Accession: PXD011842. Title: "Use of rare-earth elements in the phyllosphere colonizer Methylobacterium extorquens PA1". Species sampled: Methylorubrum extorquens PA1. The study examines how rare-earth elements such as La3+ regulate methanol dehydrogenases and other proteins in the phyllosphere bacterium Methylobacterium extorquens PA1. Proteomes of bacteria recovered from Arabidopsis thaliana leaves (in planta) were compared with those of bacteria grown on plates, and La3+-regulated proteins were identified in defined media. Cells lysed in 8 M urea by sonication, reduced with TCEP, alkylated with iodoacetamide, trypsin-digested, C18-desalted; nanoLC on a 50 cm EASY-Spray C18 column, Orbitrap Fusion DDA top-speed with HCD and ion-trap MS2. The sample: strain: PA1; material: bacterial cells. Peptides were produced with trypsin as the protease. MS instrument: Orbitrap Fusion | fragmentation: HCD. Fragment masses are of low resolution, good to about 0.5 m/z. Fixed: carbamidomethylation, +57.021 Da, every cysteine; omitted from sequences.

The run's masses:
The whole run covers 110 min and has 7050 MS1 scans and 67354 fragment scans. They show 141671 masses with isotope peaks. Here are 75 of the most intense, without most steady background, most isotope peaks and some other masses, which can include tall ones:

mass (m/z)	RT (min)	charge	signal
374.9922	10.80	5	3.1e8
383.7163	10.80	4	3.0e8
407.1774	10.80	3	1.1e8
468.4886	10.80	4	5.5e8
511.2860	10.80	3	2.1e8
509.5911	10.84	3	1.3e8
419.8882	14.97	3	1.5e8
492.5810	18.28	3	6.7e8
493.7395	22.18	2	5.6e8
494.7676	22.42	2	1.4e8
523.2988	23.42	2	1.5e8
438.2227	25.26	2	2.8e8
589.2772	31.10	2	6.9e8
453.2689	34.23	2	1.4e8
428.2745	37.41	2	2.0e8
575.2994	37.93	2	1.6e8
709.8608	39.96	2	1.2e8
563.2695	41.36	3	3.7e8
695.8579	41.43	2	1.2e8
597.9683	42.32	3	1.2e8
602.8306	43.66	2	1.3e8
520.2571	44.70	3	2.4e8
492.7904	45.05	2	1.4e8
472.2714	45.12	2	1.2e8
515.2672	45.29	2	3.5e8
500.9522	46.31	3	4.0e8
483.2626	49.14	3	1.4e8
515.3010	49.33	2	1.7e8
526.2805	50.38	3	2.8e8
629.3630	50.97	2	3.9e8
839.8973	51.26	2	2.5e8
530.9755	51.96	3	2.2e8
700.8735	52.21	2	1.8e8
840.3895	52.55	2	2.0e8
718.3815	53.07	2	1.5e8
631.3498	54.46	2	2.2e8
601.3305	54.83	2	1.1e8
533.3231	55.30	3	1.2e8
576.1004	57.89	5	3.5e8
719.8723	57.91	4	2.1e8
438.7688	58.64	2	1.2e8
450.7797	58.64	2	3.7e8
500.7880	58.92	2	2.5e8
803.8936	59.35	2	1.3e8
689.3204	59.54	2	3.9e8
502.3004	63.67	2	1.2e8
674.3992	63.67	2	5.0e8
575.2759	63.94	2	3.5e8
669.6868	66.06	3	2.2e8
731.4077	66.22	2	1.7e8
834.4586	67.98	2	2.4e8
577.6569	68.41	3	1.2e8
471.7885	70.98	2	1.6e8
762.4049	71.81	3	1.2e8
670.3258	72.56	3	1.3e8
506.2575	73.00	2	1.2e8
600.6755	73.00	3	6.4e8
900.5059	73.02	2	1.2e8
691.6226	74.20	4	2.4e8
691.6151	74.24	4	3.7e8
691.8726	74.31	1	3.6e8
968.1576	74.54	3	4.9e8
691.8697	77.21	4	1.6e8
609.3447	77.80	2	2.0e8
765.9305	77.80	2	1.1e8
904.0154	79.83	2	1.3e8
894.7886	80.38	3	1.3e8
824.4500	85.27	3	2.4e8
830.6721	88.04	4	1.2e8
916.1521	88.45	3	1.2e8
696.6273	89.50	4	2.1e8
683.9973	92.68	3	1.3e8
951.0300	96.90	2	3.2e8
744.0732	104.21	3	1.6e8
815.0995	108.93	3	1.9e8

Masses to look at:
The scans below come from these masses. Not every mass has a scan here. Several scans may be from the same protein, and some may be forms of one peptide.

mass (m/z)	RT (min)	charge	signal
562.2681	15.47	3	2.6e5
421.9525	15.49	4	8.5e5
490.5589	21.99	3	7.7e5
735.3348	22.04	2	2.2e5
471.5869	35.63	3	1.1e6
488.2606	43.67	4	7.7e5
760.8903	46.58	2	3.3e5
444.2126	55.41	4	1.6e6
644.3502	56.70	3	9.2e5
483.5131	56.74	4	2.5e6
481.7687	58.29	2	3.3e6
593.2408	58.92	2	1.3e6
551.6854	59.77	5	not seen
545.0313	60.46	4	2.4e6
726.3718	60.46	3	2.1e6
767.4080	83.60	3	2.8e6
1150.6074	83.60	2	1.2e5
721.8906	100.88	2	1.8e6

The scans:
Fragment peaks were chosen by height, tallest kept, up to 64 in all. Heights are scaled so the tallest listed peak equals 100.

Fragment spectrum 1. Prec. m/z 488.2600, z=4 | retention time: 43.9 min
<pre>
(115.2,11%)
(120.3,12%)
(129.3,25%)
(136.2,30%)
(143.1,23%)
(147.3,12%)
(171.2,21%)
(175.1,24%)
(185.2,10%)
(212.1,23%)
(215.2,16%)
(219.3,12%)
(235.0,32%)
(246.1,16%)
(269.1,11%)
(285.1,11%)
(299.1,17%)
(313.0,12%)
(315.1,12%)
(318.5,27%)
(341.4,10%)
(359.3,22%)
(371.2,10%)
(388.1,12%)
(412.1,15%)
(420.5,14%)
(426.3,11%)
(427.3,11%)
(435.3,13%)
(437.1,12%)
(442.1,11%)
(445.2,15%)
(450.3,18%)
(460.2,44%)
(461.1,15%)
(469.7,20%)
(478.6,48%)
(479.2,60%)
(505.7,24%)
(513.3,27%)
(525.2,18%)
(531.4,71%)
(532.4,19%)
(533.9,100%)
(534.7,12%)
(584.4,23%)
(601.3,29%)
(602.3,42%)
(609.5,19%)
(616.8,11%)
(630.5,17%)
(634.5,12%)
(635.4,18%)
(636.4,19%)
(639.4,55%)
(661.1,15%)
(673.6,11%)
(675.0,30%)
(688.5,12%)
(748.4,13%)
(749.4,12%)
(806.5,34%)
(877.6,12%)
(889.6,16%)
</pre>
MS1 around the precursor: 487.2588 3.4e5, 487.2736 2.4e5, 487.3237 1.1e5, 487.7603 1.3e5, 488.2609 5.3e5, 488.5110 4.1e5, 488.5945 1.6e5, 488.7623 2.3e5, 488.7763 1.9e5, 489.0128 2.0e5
Interpretation: KPDHFLEAAGPNAAATIAR
Assignment confidence: confident, 99%
Other contenders: -
Protein: UDP-N-acetylglucosamine 2-epimerase (TK0001_1609, A0A2N9ALI2, Methylorubrum extorquens)
Ion assignments:
- 120.3: immonium F
- 175.1: y1
- 246.1: y2
- 359.3: y3
- 460.2: y4
- 461.1: y4 isotope
- 513.3: y5-H2O
- 531.4: y5
- 532.4: y5 isotope
- 533.9: b10 2+
- 584.4: y6-H2O
- 602.3: y6
- 639.4: b12 2+
- 673.6: y7
- 675.0: b13 2+

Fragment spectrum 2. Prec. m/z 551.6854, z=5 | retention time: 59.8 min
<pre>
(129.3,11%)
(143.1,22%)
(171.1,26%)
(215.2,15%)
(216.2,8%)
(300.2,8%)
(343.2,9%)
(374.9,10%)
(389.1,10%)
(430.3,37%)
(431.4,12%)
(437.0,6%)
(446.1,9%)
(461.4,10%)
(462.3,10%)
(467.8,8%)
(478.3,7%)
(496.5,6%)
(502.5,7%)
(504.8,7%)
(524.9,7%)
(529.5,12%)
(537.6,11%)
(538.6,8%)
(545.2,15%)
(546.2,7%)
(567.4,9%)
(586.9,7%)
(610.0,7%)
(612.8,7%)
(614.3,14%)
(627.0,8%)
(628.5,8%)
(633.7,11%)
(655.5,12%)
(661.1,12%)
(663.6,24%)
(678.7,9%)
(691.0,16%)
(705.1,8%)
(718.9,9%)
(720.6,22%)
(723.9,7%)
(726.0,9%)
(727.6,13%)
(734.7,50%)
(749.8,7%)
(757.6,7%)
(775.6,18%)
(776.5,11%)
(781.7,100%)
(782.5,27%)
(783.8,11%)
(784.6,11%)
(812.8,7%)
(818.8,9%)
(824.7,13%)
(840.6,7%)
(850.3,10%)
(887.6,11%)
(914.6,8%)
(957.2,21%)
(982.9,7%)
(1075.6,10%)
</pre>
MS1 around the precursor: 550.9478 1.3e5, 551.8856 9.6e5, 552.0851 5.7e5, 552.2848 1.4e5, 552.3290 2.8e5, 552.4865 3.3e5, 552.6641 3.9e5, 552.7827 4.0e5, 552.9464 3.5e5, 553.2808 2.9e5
Interpretation: LGLEPDRFFIVSAHREENVDSPAR
Assignment confidence: confident, 99%
Other contenders: -
Protein: UDP-N-acetylglucosamine 2-epimerase (TK0001_1609, A0A2N9ALI2, Methylorubrum extorquens)
Ion assignments:
- 143.1: a2
- 171.1: b2
- 343.2: y3
- 430.3: y4
- 431.4: y4 isotope
- 545.2: y5
- 546.2: y5 isotope
- 586.9: y10 2+
- 610.0: y16 3+
- 655.5: y11 2+
- 691.0: y12 2+
- 734.7: y13 2+
- 781.7: y20 3+ or b7
- 824.7: y21 3+
- 840.6: y15 2+
- 887.6: y8
- 1075.6: b9

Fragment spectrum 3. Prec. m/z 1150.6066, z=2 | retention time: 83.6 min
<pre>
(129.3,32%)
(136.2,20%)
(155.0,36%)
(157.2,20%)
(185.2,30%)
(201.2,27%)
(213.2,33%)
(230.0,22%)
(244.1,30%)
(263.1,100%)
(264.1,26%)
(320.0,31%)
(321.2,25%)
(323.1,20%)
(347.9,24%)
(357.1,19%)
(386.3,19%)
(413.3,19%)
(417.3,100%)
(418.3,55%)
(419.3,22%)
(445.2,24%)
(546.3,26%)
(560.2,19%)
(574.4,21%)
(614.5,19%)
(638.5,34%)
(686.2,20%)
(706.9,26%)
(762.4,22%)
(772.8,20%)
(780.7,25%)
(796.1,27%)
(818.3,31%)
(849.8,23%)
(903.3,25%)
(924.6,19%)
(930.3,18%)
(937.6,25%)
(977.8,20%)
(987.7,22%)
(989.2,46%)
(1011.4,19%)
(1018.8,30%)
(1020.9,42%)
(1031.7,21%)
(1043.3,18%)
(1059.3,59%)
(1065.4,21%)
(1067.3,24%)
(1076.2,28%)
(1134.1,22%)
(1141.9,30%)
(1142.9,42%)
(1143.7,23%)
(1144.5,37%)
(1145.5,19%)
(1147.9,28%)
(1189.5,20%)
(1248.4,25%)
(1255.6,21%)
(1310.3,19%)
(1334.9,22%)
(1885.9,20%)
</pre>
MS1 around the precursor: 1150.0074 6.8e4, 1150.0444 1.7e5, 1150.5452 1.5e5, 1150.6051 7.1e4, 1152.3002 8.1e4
Interpretation: IVLSYIDQVNHTVWSKPGPF
Assignment confidence: confident, 99%
Other contenders: -
Protein: UDP-N-acetylglucosamine 2-epimerase (TK0001_1609, A0A2N9ALI2, Methylorubrum extorquens)
Ion assignments:
- 136.2: immonium Y
- 185.2: a2
- 213.2: b2
- 263.1: y2
- 320.0: y3
- 413.3: b4
- 417.3: y4
- 818.3: y7
- 1018.8: y9
- 1031.7: b9
- 1141.9: precursor-H2O 2+

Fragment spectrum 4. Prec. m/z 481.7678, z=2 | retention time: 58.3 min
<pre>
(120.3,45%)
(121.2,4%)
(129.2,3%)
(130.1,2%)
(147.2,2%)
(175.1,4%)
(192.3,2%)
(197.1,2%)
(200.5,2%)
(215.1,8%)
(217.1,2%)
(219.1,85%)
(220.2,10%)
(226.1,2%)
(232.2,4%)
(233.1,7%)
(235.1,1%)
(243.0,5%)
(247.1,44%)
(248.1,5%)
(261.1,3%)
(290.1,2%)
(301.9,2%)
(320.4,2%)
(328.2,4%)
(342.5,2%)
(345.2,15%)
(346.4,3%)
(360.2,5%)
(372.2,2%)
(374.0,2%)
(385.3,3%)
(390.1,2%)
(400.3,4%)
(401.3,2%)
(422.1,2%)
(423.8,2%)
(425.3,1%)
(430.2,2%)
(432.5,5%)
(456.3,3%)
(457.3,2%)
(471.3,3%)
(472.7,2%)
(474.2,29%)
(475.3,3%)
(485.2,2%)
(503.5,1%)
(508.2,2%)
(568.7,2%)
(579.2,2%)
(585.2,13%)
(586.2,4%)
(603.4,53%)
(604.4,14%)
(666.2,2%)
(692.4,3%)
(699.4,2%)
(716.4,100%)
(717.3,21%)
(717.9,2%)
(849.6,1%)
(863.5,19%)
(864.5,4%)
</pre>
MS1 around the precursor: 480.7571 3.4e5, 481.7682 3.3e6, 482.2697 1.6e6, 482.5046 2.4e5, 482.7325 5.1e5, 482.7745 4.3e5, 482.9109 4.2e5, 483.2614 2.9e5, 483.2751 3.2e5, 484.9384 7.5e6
Interpretation: VFLEELGR
Assignment confidence: confident, 99%
Other contenders: -
Protein: UDP-N-acetylglucosamine 2-epimerase (TK0001_1609, A0A2N9ALI2, Methylorubrum extorquens)
Ion assignments:
- 120.3: immonium F
- 175.1: y1
- 215.1: y2-NH3
- 219.1: a2
- 232.2: y2
- 247.1: b2
- 328.2: y3-NH3
- 345.2: y3
- 360.2: b3
- 456.3: y4-H2O
- 471.3: b4-H2O
- 472.7: precursor-H2O 2+
- 474.2: y4
- 475.3: y4 isotope
- 603.4: y5
- 604.4: y5 isotope
- 716.4: y6
- 717.3: y6 isotope
- 863.5: y7
- 864.5: y7 isotope

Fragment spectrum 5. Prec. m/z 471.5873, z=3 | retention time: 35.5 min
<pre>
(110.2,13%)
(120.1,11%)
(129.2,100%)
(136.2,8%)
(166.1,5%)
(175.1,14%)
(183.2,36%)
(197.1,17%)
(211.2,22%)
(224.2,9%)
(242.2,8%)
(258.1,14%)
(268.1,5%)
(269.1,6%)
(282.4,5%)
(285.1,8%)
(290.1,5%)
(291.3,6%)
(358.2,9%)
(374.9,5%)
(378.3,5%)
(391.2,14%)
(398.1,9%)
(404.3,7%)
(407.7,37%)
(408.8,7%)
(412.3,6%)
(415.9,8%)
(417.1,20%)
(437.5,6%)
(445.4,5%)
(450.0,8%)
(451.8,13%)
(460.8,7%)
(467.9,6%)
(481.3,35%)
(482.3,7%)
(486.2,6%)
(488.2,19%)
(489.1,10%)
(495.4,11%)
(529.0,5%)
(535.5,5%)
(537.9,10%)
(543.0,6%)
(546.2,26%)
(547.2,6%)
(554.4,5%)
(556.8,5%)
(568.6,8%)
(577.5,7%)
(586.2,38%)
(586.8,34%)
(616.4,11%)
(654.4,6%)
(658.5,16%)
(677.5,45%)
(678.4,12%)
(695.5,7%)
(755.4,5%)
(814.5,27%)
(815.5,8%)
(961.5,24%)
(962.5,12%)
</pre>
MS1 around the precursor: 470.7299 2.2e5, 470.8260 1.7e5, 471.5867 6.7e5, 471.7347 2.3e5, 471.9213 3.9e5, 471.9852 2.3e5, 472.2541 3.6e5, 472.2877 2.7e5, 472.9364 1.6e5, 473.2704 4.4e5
Interpretation: KIPIFHMEAGNR
Assignment confidence: confident, 99%
Other contenders: -
Protein: UDP-N-acetylglucosamine 2-epimerase (TK0001_1609, A0A2N9ALI2, Methylorubrum extorquens)
Ion assignments:
- 110.2: immonium H
- 120.1: immonium F
- 175.1: y1
- 224.2: b2-H2O
- 242.2: b2
- 391.2: y10 3+
- 407.7: y7 2+
- 417.1: y4
- 481.3: y8 2+
- 537.9: y9 2+
- 546.2: y5
- 547.2: y5 isotope
- 586.2: y10 2+
- 677.5: y6
- 678.4: y6 isotope
- 814.5: y7
- 815.5: y7 isotope
- 961.5: y8
- 962.5: y8 isotope

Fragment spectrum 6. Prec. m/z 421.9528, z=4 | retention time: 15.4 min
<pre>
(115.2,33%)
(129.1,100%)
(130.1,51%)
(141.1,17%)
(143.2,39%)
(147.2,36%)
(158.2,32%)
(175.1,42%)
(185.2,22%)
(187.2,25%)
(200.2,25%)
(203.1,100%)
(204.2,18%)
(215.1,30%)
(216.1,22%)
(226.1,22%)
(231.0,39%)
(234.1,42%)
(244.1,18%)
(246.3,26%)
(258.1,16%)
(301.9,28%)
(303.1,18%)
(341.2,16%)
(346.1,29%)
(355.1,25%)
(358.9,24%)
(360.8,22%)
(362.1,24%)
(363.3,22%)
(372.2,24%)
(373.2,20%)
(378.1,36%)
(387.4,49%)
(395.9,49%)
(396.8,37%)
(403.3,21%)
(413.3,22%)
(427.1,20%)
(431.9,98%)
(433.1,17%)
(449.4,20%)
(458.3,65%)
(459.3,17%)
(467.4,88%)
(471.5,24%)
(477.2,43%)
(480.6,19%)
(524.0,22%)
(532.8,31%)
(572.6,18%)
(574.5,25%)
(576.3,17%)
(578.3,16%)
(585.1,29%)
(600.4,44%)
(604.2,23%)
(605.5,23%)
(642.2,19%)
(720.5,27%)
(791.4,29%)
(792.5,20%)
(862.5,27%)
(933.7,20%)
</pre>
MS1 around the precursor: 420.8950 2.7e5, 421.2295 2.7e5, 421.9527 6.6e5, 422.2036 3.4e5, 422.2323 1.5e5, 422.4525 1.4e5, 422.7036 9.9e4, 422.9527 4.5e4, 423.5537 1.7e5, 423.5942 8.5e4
Interpretation: MVDSSTMAAADKDKSK
Assignment confidence: confident, 99%
Other contenders: -
Protein: Protein RecA (recA, A0A1S1P431, Methylorubrum extorquens)
Ion assignments:
- 129.1: y1-H2O
- 147.2: y1
- 203.1: a2
- 231.0: b2
- 234.1: y2
- 346.1: b3
- 360.8: y6 2+
- 362.1: y3
- 403.3: b8-H2O 2+
- 431.9: y8 2+
- 433.1: b4
- 467.4: y9 2+
- 477.2: y4
- 532.8: y10 2+
- 791.4: y7
- 862.5: y8

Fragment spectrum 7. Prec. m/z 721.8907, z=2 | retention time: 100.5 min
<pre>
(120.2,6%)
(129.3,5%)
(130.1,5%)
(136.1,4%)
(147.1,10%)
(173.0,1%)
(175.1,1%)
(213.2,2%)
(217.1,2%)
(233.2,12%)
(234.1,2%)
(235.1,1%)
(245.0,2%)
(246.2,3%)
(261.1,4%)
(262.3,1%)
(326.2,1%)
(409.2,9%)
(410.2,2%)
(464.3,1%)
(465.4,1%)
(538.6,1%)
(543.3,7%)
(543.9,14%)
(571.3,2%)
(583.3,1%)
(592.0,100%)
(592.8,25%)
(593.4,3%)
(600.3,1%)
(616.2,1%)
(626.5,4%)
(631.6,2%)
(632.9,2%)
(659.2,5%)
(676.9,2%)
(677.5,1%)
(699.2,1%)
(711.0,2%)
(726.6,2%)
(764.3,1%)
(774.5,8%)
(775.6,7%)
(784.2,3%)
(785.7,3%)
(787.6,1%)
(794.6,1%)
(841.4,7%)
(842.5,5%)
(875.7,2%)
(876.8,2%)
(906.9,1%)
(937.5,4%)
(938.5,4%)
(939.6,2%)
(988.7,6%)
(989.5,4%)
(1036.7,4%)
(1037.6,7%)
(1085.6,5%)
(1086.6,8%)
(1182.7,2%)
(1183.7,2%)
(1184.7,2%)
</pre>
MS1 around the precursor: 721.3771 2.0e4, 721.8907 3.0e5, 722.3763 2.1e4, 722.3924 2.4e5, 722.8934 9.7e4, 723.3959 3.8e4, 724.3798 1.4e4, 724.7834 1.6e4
Interpretation: FLPPFGFIDYVK
Assignment confidence: confident, 99%
Other contenders: -
Protein: UDP-N-acetylglucosamine 2-epimerase (TK0001_1609, A0A2N9ALI2, Methylorubrum extorquens)
Ion assignments:
- 136.1: immonium Y
- 147.1: y1
- 233.2: a2
- 246.2: y2
- 261.1: b2
- 409.2: y3
- 410.2: y3 isotope
- 543.3: y9 2+
- 592.0: y10 2+
- 659.2: b6
- 841.4: y7
- 1085.6: y9
- 1182.7: y10

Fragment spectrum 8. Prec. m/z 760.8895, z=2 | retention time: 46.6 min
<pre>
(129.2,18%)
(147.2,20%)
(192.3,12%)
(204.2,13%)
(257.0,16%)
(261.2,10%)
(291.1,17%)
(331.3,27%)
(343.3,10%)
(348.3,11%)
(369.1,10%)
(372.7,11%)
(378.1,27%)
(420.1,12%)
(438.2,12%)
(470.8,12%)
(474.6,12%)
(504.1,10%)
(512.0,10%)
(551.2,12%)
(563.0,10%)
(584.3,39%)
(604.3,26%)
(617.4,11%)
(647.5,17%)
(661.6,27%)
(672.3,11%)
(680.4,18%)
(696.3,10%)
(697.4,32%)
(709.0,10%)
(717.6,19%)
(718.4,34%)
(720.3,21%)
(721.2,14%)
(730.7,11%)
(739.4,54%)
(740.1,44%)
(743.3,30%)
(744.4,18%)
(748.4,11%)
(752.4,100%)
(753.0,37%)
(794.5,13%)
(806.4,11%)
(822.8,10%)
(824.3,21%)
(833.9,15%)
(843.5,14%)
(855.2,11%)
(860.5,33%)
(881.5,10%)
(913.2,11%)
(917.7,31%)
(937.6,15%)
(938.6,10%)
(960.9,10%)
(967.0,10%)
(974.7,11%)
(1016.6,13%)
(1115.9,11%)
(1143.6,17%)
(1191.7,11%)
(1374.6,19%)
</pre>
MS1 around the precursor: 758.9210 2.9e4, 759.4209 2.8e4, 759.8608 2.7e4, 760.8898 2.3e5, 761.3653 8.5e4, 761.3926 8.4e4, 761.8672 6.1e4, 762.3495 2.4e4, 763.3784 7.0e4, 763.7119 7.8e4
Interpretation: [+43.0058]-GRVVEIYGPESSGK
Assignment confidence: possible, 55%
Other contenders: -
Protein: Protein RecA (recA, A0A1S1P431, Methylorubrum extorquens), if the peptide is right
Ion assignments:
- 129.2: y1-H2O
- 147.2: y1
- 204.2: y2
- 257.0: b2
- 291.1: y3
- 331.3: y7 2+
- 378.1: y4
- 438.2: b4-NH3
- 584.3: b5
- 604.3: y6
- 661.6: y7
- 680.4: b6-NH3
- 697.4: b6
- 806.4: y8-H2O
- 824.3: y8
- 843.5: b7-NH3
- 860.5: b7
- 917.7: b8
- 937.6: y9
- 938.6: y9 isotope
- 1143.6: b10
- 1374.6: b13

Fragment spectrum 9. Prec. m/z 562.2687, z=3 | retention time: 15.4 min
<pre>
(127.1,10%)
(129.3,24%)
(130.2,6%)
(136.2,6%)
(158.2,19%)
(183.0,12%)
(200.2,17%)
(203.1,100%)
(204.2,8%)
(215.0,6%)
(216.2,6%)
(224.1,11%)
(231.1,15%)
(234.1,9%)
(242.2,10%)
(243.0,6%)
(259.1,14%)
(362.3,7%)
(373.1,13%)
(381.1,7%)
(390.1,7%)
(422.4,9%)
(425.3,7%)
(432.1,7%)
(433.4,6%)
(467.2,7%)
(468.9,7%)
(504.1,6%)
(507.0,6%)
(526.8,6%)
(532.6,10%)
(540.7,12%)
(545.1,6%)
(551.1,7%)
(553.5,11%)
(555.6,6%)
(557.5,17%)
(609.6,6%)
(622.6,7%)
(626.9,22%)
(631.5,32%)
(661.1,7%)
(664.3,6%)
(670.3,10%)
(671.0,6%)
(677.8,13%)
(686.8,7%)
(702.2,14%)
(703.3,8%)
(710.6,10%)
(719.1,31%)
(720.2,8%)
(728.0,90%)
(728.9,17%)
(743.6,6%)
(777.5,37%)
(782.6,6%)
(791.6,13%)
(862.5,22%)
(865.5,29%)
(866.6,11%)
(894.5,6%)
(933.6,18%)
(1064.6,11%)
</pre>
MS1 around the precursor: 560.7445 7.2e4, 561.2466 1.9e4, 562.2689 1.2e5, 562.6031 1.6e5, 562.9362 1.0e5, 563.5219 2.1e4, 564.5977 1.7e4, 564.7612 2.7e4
The same neutral mass as scan 6, at another charge and at about the same time. The peaks in common include that scan's b2, b4, y2, y3, y7, y8 and y8 2+.
Interpretation: MVDSSTMAAADKDKSK
Assignment confidence: confident, 99%
Other contenders: -
Protein: Protein RecA (recA, A0A1S1P431, Methylorubrum extorquens)
Ion assignments:
- 129.3: y1-H2O
- 203.1: a2
- 231.1: b2
- 234.1: y2
- 362.3: y3
- 432.1: y8 2+
- 433.4: b4
- 540.7: b11 2+
- 626.9: y12 2+
- 670.3: y13 2+
- 719.1: y14-H2O 2+
- 728.0: y14 2+
- 777.5: y15 2+
- 791.6: y7
- 862.5: y8
- 894.5: b9
- 933.6: y9
- 1064.6: y10

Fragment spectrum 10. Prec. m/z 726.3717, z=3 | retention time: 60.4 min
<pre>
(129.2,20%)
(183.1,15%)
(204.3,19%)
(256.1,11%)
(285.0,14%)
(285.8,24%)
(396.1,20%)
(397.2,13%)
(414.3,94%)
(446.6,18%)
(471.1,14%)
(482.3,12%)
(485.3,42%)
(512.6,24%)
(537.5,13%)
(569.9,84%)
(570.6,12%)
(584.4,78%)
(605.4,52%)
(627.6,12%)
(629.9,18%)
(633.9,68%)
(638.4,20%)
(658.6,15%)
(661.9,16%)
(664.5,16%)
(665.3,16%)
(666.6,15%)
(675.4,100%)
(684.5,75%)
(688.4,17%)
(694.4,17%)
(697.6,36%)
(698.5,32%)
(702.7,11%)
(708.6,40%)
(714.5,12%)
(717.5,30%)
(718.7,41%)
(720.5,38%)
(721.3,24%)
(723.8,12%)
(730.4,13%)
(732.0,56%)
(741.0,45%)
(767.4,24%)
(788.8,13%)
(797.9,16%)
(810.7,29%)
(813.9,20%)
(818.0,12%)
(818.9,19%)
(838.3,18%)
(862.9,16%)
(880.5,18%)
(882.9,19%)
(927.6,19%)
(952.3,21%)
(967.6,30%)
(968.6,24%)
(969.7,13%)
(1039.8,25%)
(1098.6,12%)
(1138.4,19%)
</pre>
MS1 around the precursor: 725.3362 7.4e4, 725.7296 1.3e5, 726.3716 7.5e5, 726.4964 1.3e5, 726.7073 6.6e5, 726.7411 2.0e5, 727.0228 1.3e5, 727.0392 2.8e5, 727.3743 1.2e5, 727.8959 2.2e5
Interpretation: DAHERPEGMDAGTLIVAPLGK
Assignment confidence: confident, 99%
Other contenders: -
Protein: UDP-N-acetylglucosamine 2-epimerase (TK0001_1609, A0A2N9ALI2, Methylorubrum extorquens)
Ion assignments:
- 204.3: y2
- 414.3: y4
- 446.6: b8 2+
- 485.3: y5
- 569.9: b10 2+
- 584.4: y6
- 605.4: b11 2+
- 633.9: b12 2+
- 675.4: b13-H2O 2+
- 684.5: b13 2+
- 688.4: b6-H2O or y20 3+
- 697.6: y7
- 720.5: precursor-H2O 3+
- 732.0: b14-H2O 2+
- 741.0: b14 2+
- 810.7: y8
- 862.9: y17 2+
- 882.9: b17 2+
- 927.6: y18 2+
- 1039.8: y11
- 1138.4: b10

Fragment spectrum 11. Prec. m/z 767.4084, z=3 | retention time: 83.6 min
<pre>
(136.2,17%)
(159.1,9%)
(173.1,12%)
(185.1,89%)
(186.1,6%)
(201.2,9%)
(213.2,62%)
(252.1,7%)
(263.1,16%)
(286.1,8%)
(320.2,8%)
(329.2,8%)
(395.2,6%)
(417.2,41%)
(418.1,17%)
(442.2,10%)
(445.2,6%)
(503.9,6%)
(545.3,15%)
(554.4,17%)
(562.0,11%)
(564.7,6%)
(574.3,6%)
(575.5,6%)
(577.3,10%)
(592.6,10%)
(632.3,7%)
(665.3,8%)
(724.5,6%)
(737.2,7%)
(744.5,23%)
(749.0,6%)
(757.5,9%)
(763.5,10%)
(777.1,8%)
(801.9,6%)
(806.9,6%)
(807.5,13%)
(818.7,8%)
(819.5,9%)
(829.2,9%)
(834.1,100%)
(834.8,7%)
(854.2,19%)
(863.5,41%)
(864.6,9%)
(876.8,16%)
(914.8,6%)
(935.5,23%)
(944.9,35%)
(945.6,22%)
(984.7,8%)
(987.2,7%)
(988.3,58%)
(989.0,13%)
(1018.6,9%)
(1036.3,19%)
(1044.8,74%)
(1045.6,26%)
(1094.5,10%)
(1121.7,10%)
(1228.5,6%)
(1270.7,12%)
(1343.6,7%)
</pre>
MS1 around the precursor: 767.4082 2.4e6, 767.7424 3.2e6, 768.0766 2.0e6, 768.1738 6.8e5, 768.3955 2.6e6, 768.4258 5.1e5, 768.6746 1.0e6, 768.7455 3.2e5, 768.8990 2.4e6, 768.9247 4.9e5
Same neutral mass as scan 3, in a different charge state and at about the same time. Shared peaks include scan 3's b2, y2, y3, y4 and y9.
Interpretation: IVLSYIDQVNHTVWSKPGPF
Assignment confidence: confident, 99%
Other contenders: -
Protein: UDP-N-acetylglucosamine 2-epimerase (TK0001_1609, A0A2N9ALI2, Methylorubrum extorquens)
Ion assignments:
- 136.2: immonium Y
- 159.1: immonium W
- 185.1: a2
- 213.2: b2
- 263.1: y2
- 320.2: y3
- 395.2: b4-H2O
- 417.2: y4
- 545.3: y5
- 632.3: y6
- 749.0: y13 2+
- 806.9: y14 2+
- 834.8: b14 2+
- 935.5: y16-H2O 2+
- 944.9: y16 2+
- 988.3: y17 2+
- 1018.6: y9
- 1044.8: y18 2+
- 1094.5: y19 2+

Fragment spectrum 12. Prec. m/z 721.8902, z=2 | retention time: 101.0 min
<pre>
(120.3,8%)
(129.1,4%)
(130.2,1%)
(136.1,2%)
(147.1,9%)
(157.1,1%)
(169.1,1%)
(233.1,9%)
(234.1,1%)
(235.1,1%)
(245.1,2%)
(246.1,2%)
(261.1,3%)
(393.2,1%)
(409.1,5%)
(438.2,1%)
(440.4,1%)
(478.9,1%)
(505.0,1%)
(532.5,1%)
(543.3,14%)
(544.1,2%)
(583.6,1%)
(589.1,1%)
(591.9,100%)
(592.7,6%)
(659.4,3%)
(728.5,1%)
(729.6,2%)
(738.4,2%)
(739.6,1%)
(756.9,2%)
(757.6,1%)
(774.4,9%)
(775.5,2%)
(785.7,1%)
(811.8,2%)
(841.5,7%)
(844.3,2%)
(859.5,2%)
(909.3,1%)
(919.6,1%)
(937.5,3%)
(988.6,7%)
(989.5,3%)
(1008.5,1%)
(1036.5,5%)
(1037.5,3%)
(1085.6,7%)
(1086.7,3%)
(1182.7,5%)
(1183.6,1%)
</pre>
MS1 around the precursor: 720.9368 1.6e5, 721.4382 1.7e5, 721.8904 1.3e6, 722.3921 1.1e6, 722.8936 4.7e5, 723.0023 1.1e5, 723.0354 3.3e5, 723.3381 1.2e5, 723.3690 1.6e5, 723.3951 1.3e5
The same precursor as scan 7 and at about the same time. Recurring here: that scan's b6, y1, y3, y7, y9, y9 2+, y10 and y10 2+.
Interpretation: FLPPFGFIDYVK
Assignment confidence: confident, 99%
Other contenders: -
Protein: UDP-N-acetylglucosamine 2-epimerase (TK0001_1609, A0A2N9ALI2, Methylorubrum extorquens)
Ion assignments:
- 129.1: y1-H2O
- 136.1: immonium Y
- 147.1: y1
- 233.1: a2
- 261.1: b2
- 409.1: y3
- 543.3: y9 2+
- 591.9: y10 2+
- 659.4: b6
- 841.5: y7
- 988.6: y8
- 989.5: y8 isotope
- 1085.6: y9
- 1086.7: y9 isotope
- 1182.7: y10
- 1183.6: y10 isotope

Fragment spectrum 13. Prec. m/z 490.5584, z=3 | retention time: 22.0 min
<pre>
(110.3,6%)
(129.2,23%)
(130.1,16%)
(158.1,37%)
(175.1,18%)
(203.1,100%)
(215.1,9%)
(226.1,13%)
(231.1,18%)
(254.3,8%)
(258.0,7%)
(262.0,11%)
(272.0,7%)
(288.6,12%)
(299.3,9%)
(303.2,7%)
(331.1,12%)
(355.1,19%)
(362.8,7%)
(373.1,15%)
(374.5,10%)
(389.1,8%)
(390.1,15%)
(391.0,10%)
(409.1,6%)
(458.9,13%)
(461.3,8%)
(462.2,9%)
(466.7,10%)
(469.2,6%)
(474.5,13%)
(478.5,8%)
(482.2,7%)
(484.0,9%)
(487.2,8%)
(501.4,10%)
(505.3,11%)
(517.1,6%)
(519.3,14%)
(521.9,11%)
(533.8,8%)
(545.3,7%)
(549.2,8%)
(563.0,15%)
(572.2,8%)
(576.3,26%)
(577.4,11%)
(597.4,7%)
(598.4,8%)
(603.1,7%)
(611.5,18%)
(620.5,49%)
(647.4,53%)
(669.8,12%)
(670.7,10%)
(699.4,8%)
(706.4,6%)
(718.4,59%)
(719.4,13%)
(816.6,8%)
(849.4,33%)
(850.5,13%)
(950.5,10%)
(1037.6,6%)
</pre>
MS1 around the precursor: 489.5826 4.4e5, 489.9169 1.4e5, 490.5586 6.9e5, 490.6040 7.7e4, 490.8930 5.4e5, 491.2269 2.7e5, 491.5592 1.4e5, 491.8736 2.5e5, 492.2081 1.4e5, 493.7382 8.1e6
Against scan 6, the neutral mass is about 215.13 Da lighter. Recurring here: that scan's b2. Shifted by that mass: that scan's y4 to 262.0 (y2 here), y7 to 576.3 (y5 here), y8 to 647.4 (y6 here).
Interpretation: MVDSSTMAAADKDK
Assignment confidence: confident, 99%
Other contenders: -
Protein: Protein RecA (recA, A0A1S1P431, Methylorubrum extorquens)
Ion assignments:
- 203.1: a2
- 231.1: b2
- 262.0: y2
- 288.6: y5 2+
- 505.3: y4
- 519.3: y10 2+
- 563.0: y11 2+
- 576.3: y5
- 577.4: y5 isotope
- 620.5: y12 2+
- 647.4: y6
- 669.8: y13 2+
- 718.4: y7
- 719.4: y7 isotope
- 849.4: y8
- 850.5: y8 isotope
- 950.5: y9
- 1037.6: y10

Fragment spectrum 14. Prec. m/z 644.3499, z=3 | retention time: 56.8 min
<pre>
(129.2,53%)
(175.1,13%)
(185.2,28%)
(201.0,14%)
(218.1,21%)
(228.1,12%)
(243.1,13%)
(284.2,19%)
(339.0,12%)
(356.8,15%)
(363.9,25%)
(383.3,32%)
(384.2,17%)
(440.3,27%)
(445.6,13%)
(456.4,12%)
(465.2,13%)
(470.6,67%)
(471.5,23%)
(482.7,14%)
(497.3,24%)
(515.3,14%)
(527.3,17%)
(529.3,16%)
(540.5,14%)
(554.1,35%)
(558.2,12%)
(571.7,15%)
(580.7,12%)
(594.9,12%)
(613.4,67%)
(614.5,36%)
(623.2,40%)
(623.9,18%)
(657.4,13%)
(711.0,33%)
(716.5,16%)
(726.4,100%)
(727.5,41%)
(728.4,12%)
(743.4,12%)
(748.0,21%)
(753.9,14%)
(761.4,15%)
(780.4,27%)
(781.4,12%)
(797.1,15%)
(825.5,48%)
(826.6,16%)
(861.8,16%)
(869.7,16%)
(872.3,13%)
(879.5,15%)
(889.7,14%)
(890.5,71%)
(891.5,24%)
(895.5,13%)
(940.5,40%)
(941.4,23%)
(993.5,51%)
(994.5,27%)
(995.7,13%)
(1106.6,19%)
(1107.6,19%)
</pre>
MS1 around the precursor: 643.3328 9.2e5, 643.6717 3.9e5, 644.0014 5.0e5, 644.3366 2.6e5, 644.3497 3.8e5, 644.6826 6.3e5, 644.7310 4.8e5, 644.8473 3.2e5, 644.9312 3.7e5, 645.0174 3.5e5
Interpretation: VIDHLSDVNLVLTEHAR
Assignment confidence: confident, 99%
Other contenders: -
Protein: UDP-N-acetylglucosamine 2-epimerase (TK0001_1609, A0A2N9ALI2, Methylorubrum extorquens)
Ion assignments:
- 175.1: y1
- 185.2: a2
- 363.9: y6 2+
- 383.3: y3
- 440.3: b8 2+
- 465.2: b4
- 497.3: b9 2+
- 554.1: b10 2+
- 613.4: y5
- 614.5: y5 isotope
- 726.4: y6
- 727.5: y6 isotope
- 780.4: b7
- 781.4: b7 isotope
- 825.5: y7
- 826.6: y7 isotope
- 879.5: b8
- 993.5: b9
- 994.5: b9 isotope
- 1106.6: b10

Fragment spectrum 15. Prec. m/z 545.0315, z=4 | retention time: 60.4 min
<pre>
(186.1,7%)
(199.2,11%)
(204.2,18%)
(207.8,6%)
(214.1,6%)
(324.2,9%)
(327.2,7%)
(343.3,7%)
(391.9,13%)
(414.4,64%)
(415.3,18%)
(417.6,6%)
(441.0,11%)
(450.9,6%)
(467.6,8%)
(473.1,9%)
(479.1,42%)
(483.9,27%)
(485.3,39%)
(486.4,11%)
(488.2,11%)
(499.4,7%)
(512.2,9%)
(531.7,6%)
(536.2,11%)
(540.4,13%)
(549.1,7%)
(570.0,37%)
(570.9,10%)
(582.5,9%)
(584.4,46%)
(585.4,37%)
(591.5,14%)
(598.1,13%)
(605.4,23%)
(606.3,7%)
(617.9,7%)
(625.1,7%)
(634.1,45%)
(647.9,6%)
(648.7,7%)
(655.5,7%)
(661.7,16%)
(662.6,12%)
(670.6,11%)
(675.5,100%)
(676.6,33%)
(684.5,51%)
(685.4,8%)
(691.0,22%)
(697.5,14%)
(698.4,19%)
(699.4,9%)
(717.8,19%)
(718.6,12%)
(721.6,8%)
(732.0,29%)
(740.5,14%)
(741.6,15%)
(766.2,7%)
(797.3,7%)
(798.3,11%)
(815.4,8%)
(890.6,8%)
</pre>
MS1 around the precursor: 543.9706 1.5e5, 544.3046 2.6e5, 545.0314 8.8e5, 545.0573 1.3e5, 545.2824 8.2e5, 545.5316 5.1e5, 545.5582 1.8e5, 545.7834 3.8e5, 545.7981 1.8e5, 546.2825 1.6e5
The same neutral mass as scan 10, at another charge and at about the same time. Recurring here: scan 10's b11 2+, b12 2+, b13 2+, y2, y4, y5, y6 and y7.
Interpretation: DAHERPEGMDAGTLIVAPLGK
Assignment confidence: confident, 99%
Other contenders: -
Protein: UDP-N-acetylglucosamine 2-epimerase (TK0001_1609, A0A2N9ALI2, Methylorubrum extorquens)
Ion assignments:
- 186.1: y2-H2O
- 204.2: y2
- 207.8: y4 2+
- 324.2: b3
- 414.4: y4
- 415.3: y4 isotope
- 485.3: y5
- 486.4: y5 isotope
- 512.2: b9 2+
- 570.0: b10 2+
- 584.4: y6
- 605.4: b11 2+
- 634.1: b12 2+
- 675.5: b13-H2O 2+
- 684.5: b13 2+
- 697.5: y7
- 732.0: b14-H2O 2+

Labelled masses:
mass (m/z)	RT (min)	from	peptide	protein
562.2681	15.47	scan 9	MVDSSTMAAADKDKSK	recA
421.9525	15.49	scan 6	MVDSSTMAAADKDKSK	recA
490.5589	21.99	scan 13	MVDSSTMAAADKDK	recA
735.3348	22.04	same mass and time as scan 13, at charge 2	MVDSSTMAAADKDK	recA
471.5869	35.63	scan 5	KIPIFHMEAGNR	UDP-N-acetylglucosamine 2-epimerase (A0A2N9ALI2)
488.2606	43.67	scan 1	KPDHFLEAAGPNAAATIAR	UDP-N-acetylglucosamine 2-epimerase (A0A2N9ALI2)
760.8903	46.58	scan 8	[+43.0058]-GRVVEIYGPESSGK (uncertain)	recA, if the peptide is right
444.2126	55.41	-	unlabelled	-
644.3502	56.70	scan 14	VIDHLSDVNLVLTEHAR	UDP-N-acetylglucosamine 2-epimerase (A0A2N9ALI2)
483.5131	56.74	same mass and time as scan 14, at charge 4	VIDHLSDVNLVLTEHAR	UDP-N-acetylglucosamine 2-epimerase (A0A2N9ALI2)
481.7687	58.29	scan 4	VFLEELGR	UDP-N-acetylglucosamine 2-epimerase (A0A2N9ALI2)
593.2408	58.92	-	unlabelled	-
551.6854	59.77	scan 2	LGLEPDRFFIVSAHREENVDSPAR	UDP-N-acetylglucosamine 2-epimerase (A0A2N9ALI2)
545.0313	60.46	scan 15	DAHERPEGMDAGTLIVAPLGK	UDP-N-acetylglucosamine 2-epimerase (A0A2N9ALI2)
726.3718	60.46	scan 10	DAHERPEGMDAGTLIVAPLGK	UDP-N-acetylglucosamine 2-epimerase (A0A2N9ALI2)
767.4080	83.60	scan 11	IVLSYIDQVNHTVWSKPGPF	UDP-N-acetylglucosamine 2-epimerase (A0A2N9ALI2)
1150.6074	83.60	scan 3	IVLSYIDQVNHTVWSKPGPF	UDP-N-acetylglucosamine 2-epimerase (A0A2N9ALI2)
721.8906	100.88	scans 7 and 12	FLPPFGFIDYVK	UDP-N-acetylglucosamine 2-epimerase (A0A2N9ALI2)

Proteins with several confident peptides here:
- Scans 1, 2, 3, 4, 5, 7, 10, 11, 12, 14 and 15: 8 peptides of UDP-N-acetylglucosamine 2-epimerase (TK0001_1609, A0A2N9ALI2, Methylorubrum extorquens). These scans cover residues 55-73, 109-120, 134-150, 190-213, 216-223, 258-269, 300-320 and 359-378 of its 378 residues.
- Scans 6, 9 and 13: 2 peptides of Protein RecA (recA, A0A1S1P431, Methylorubrum extorquens). These scans cover residues 8-23 of its 366 residues. Scan 8 may belong here too.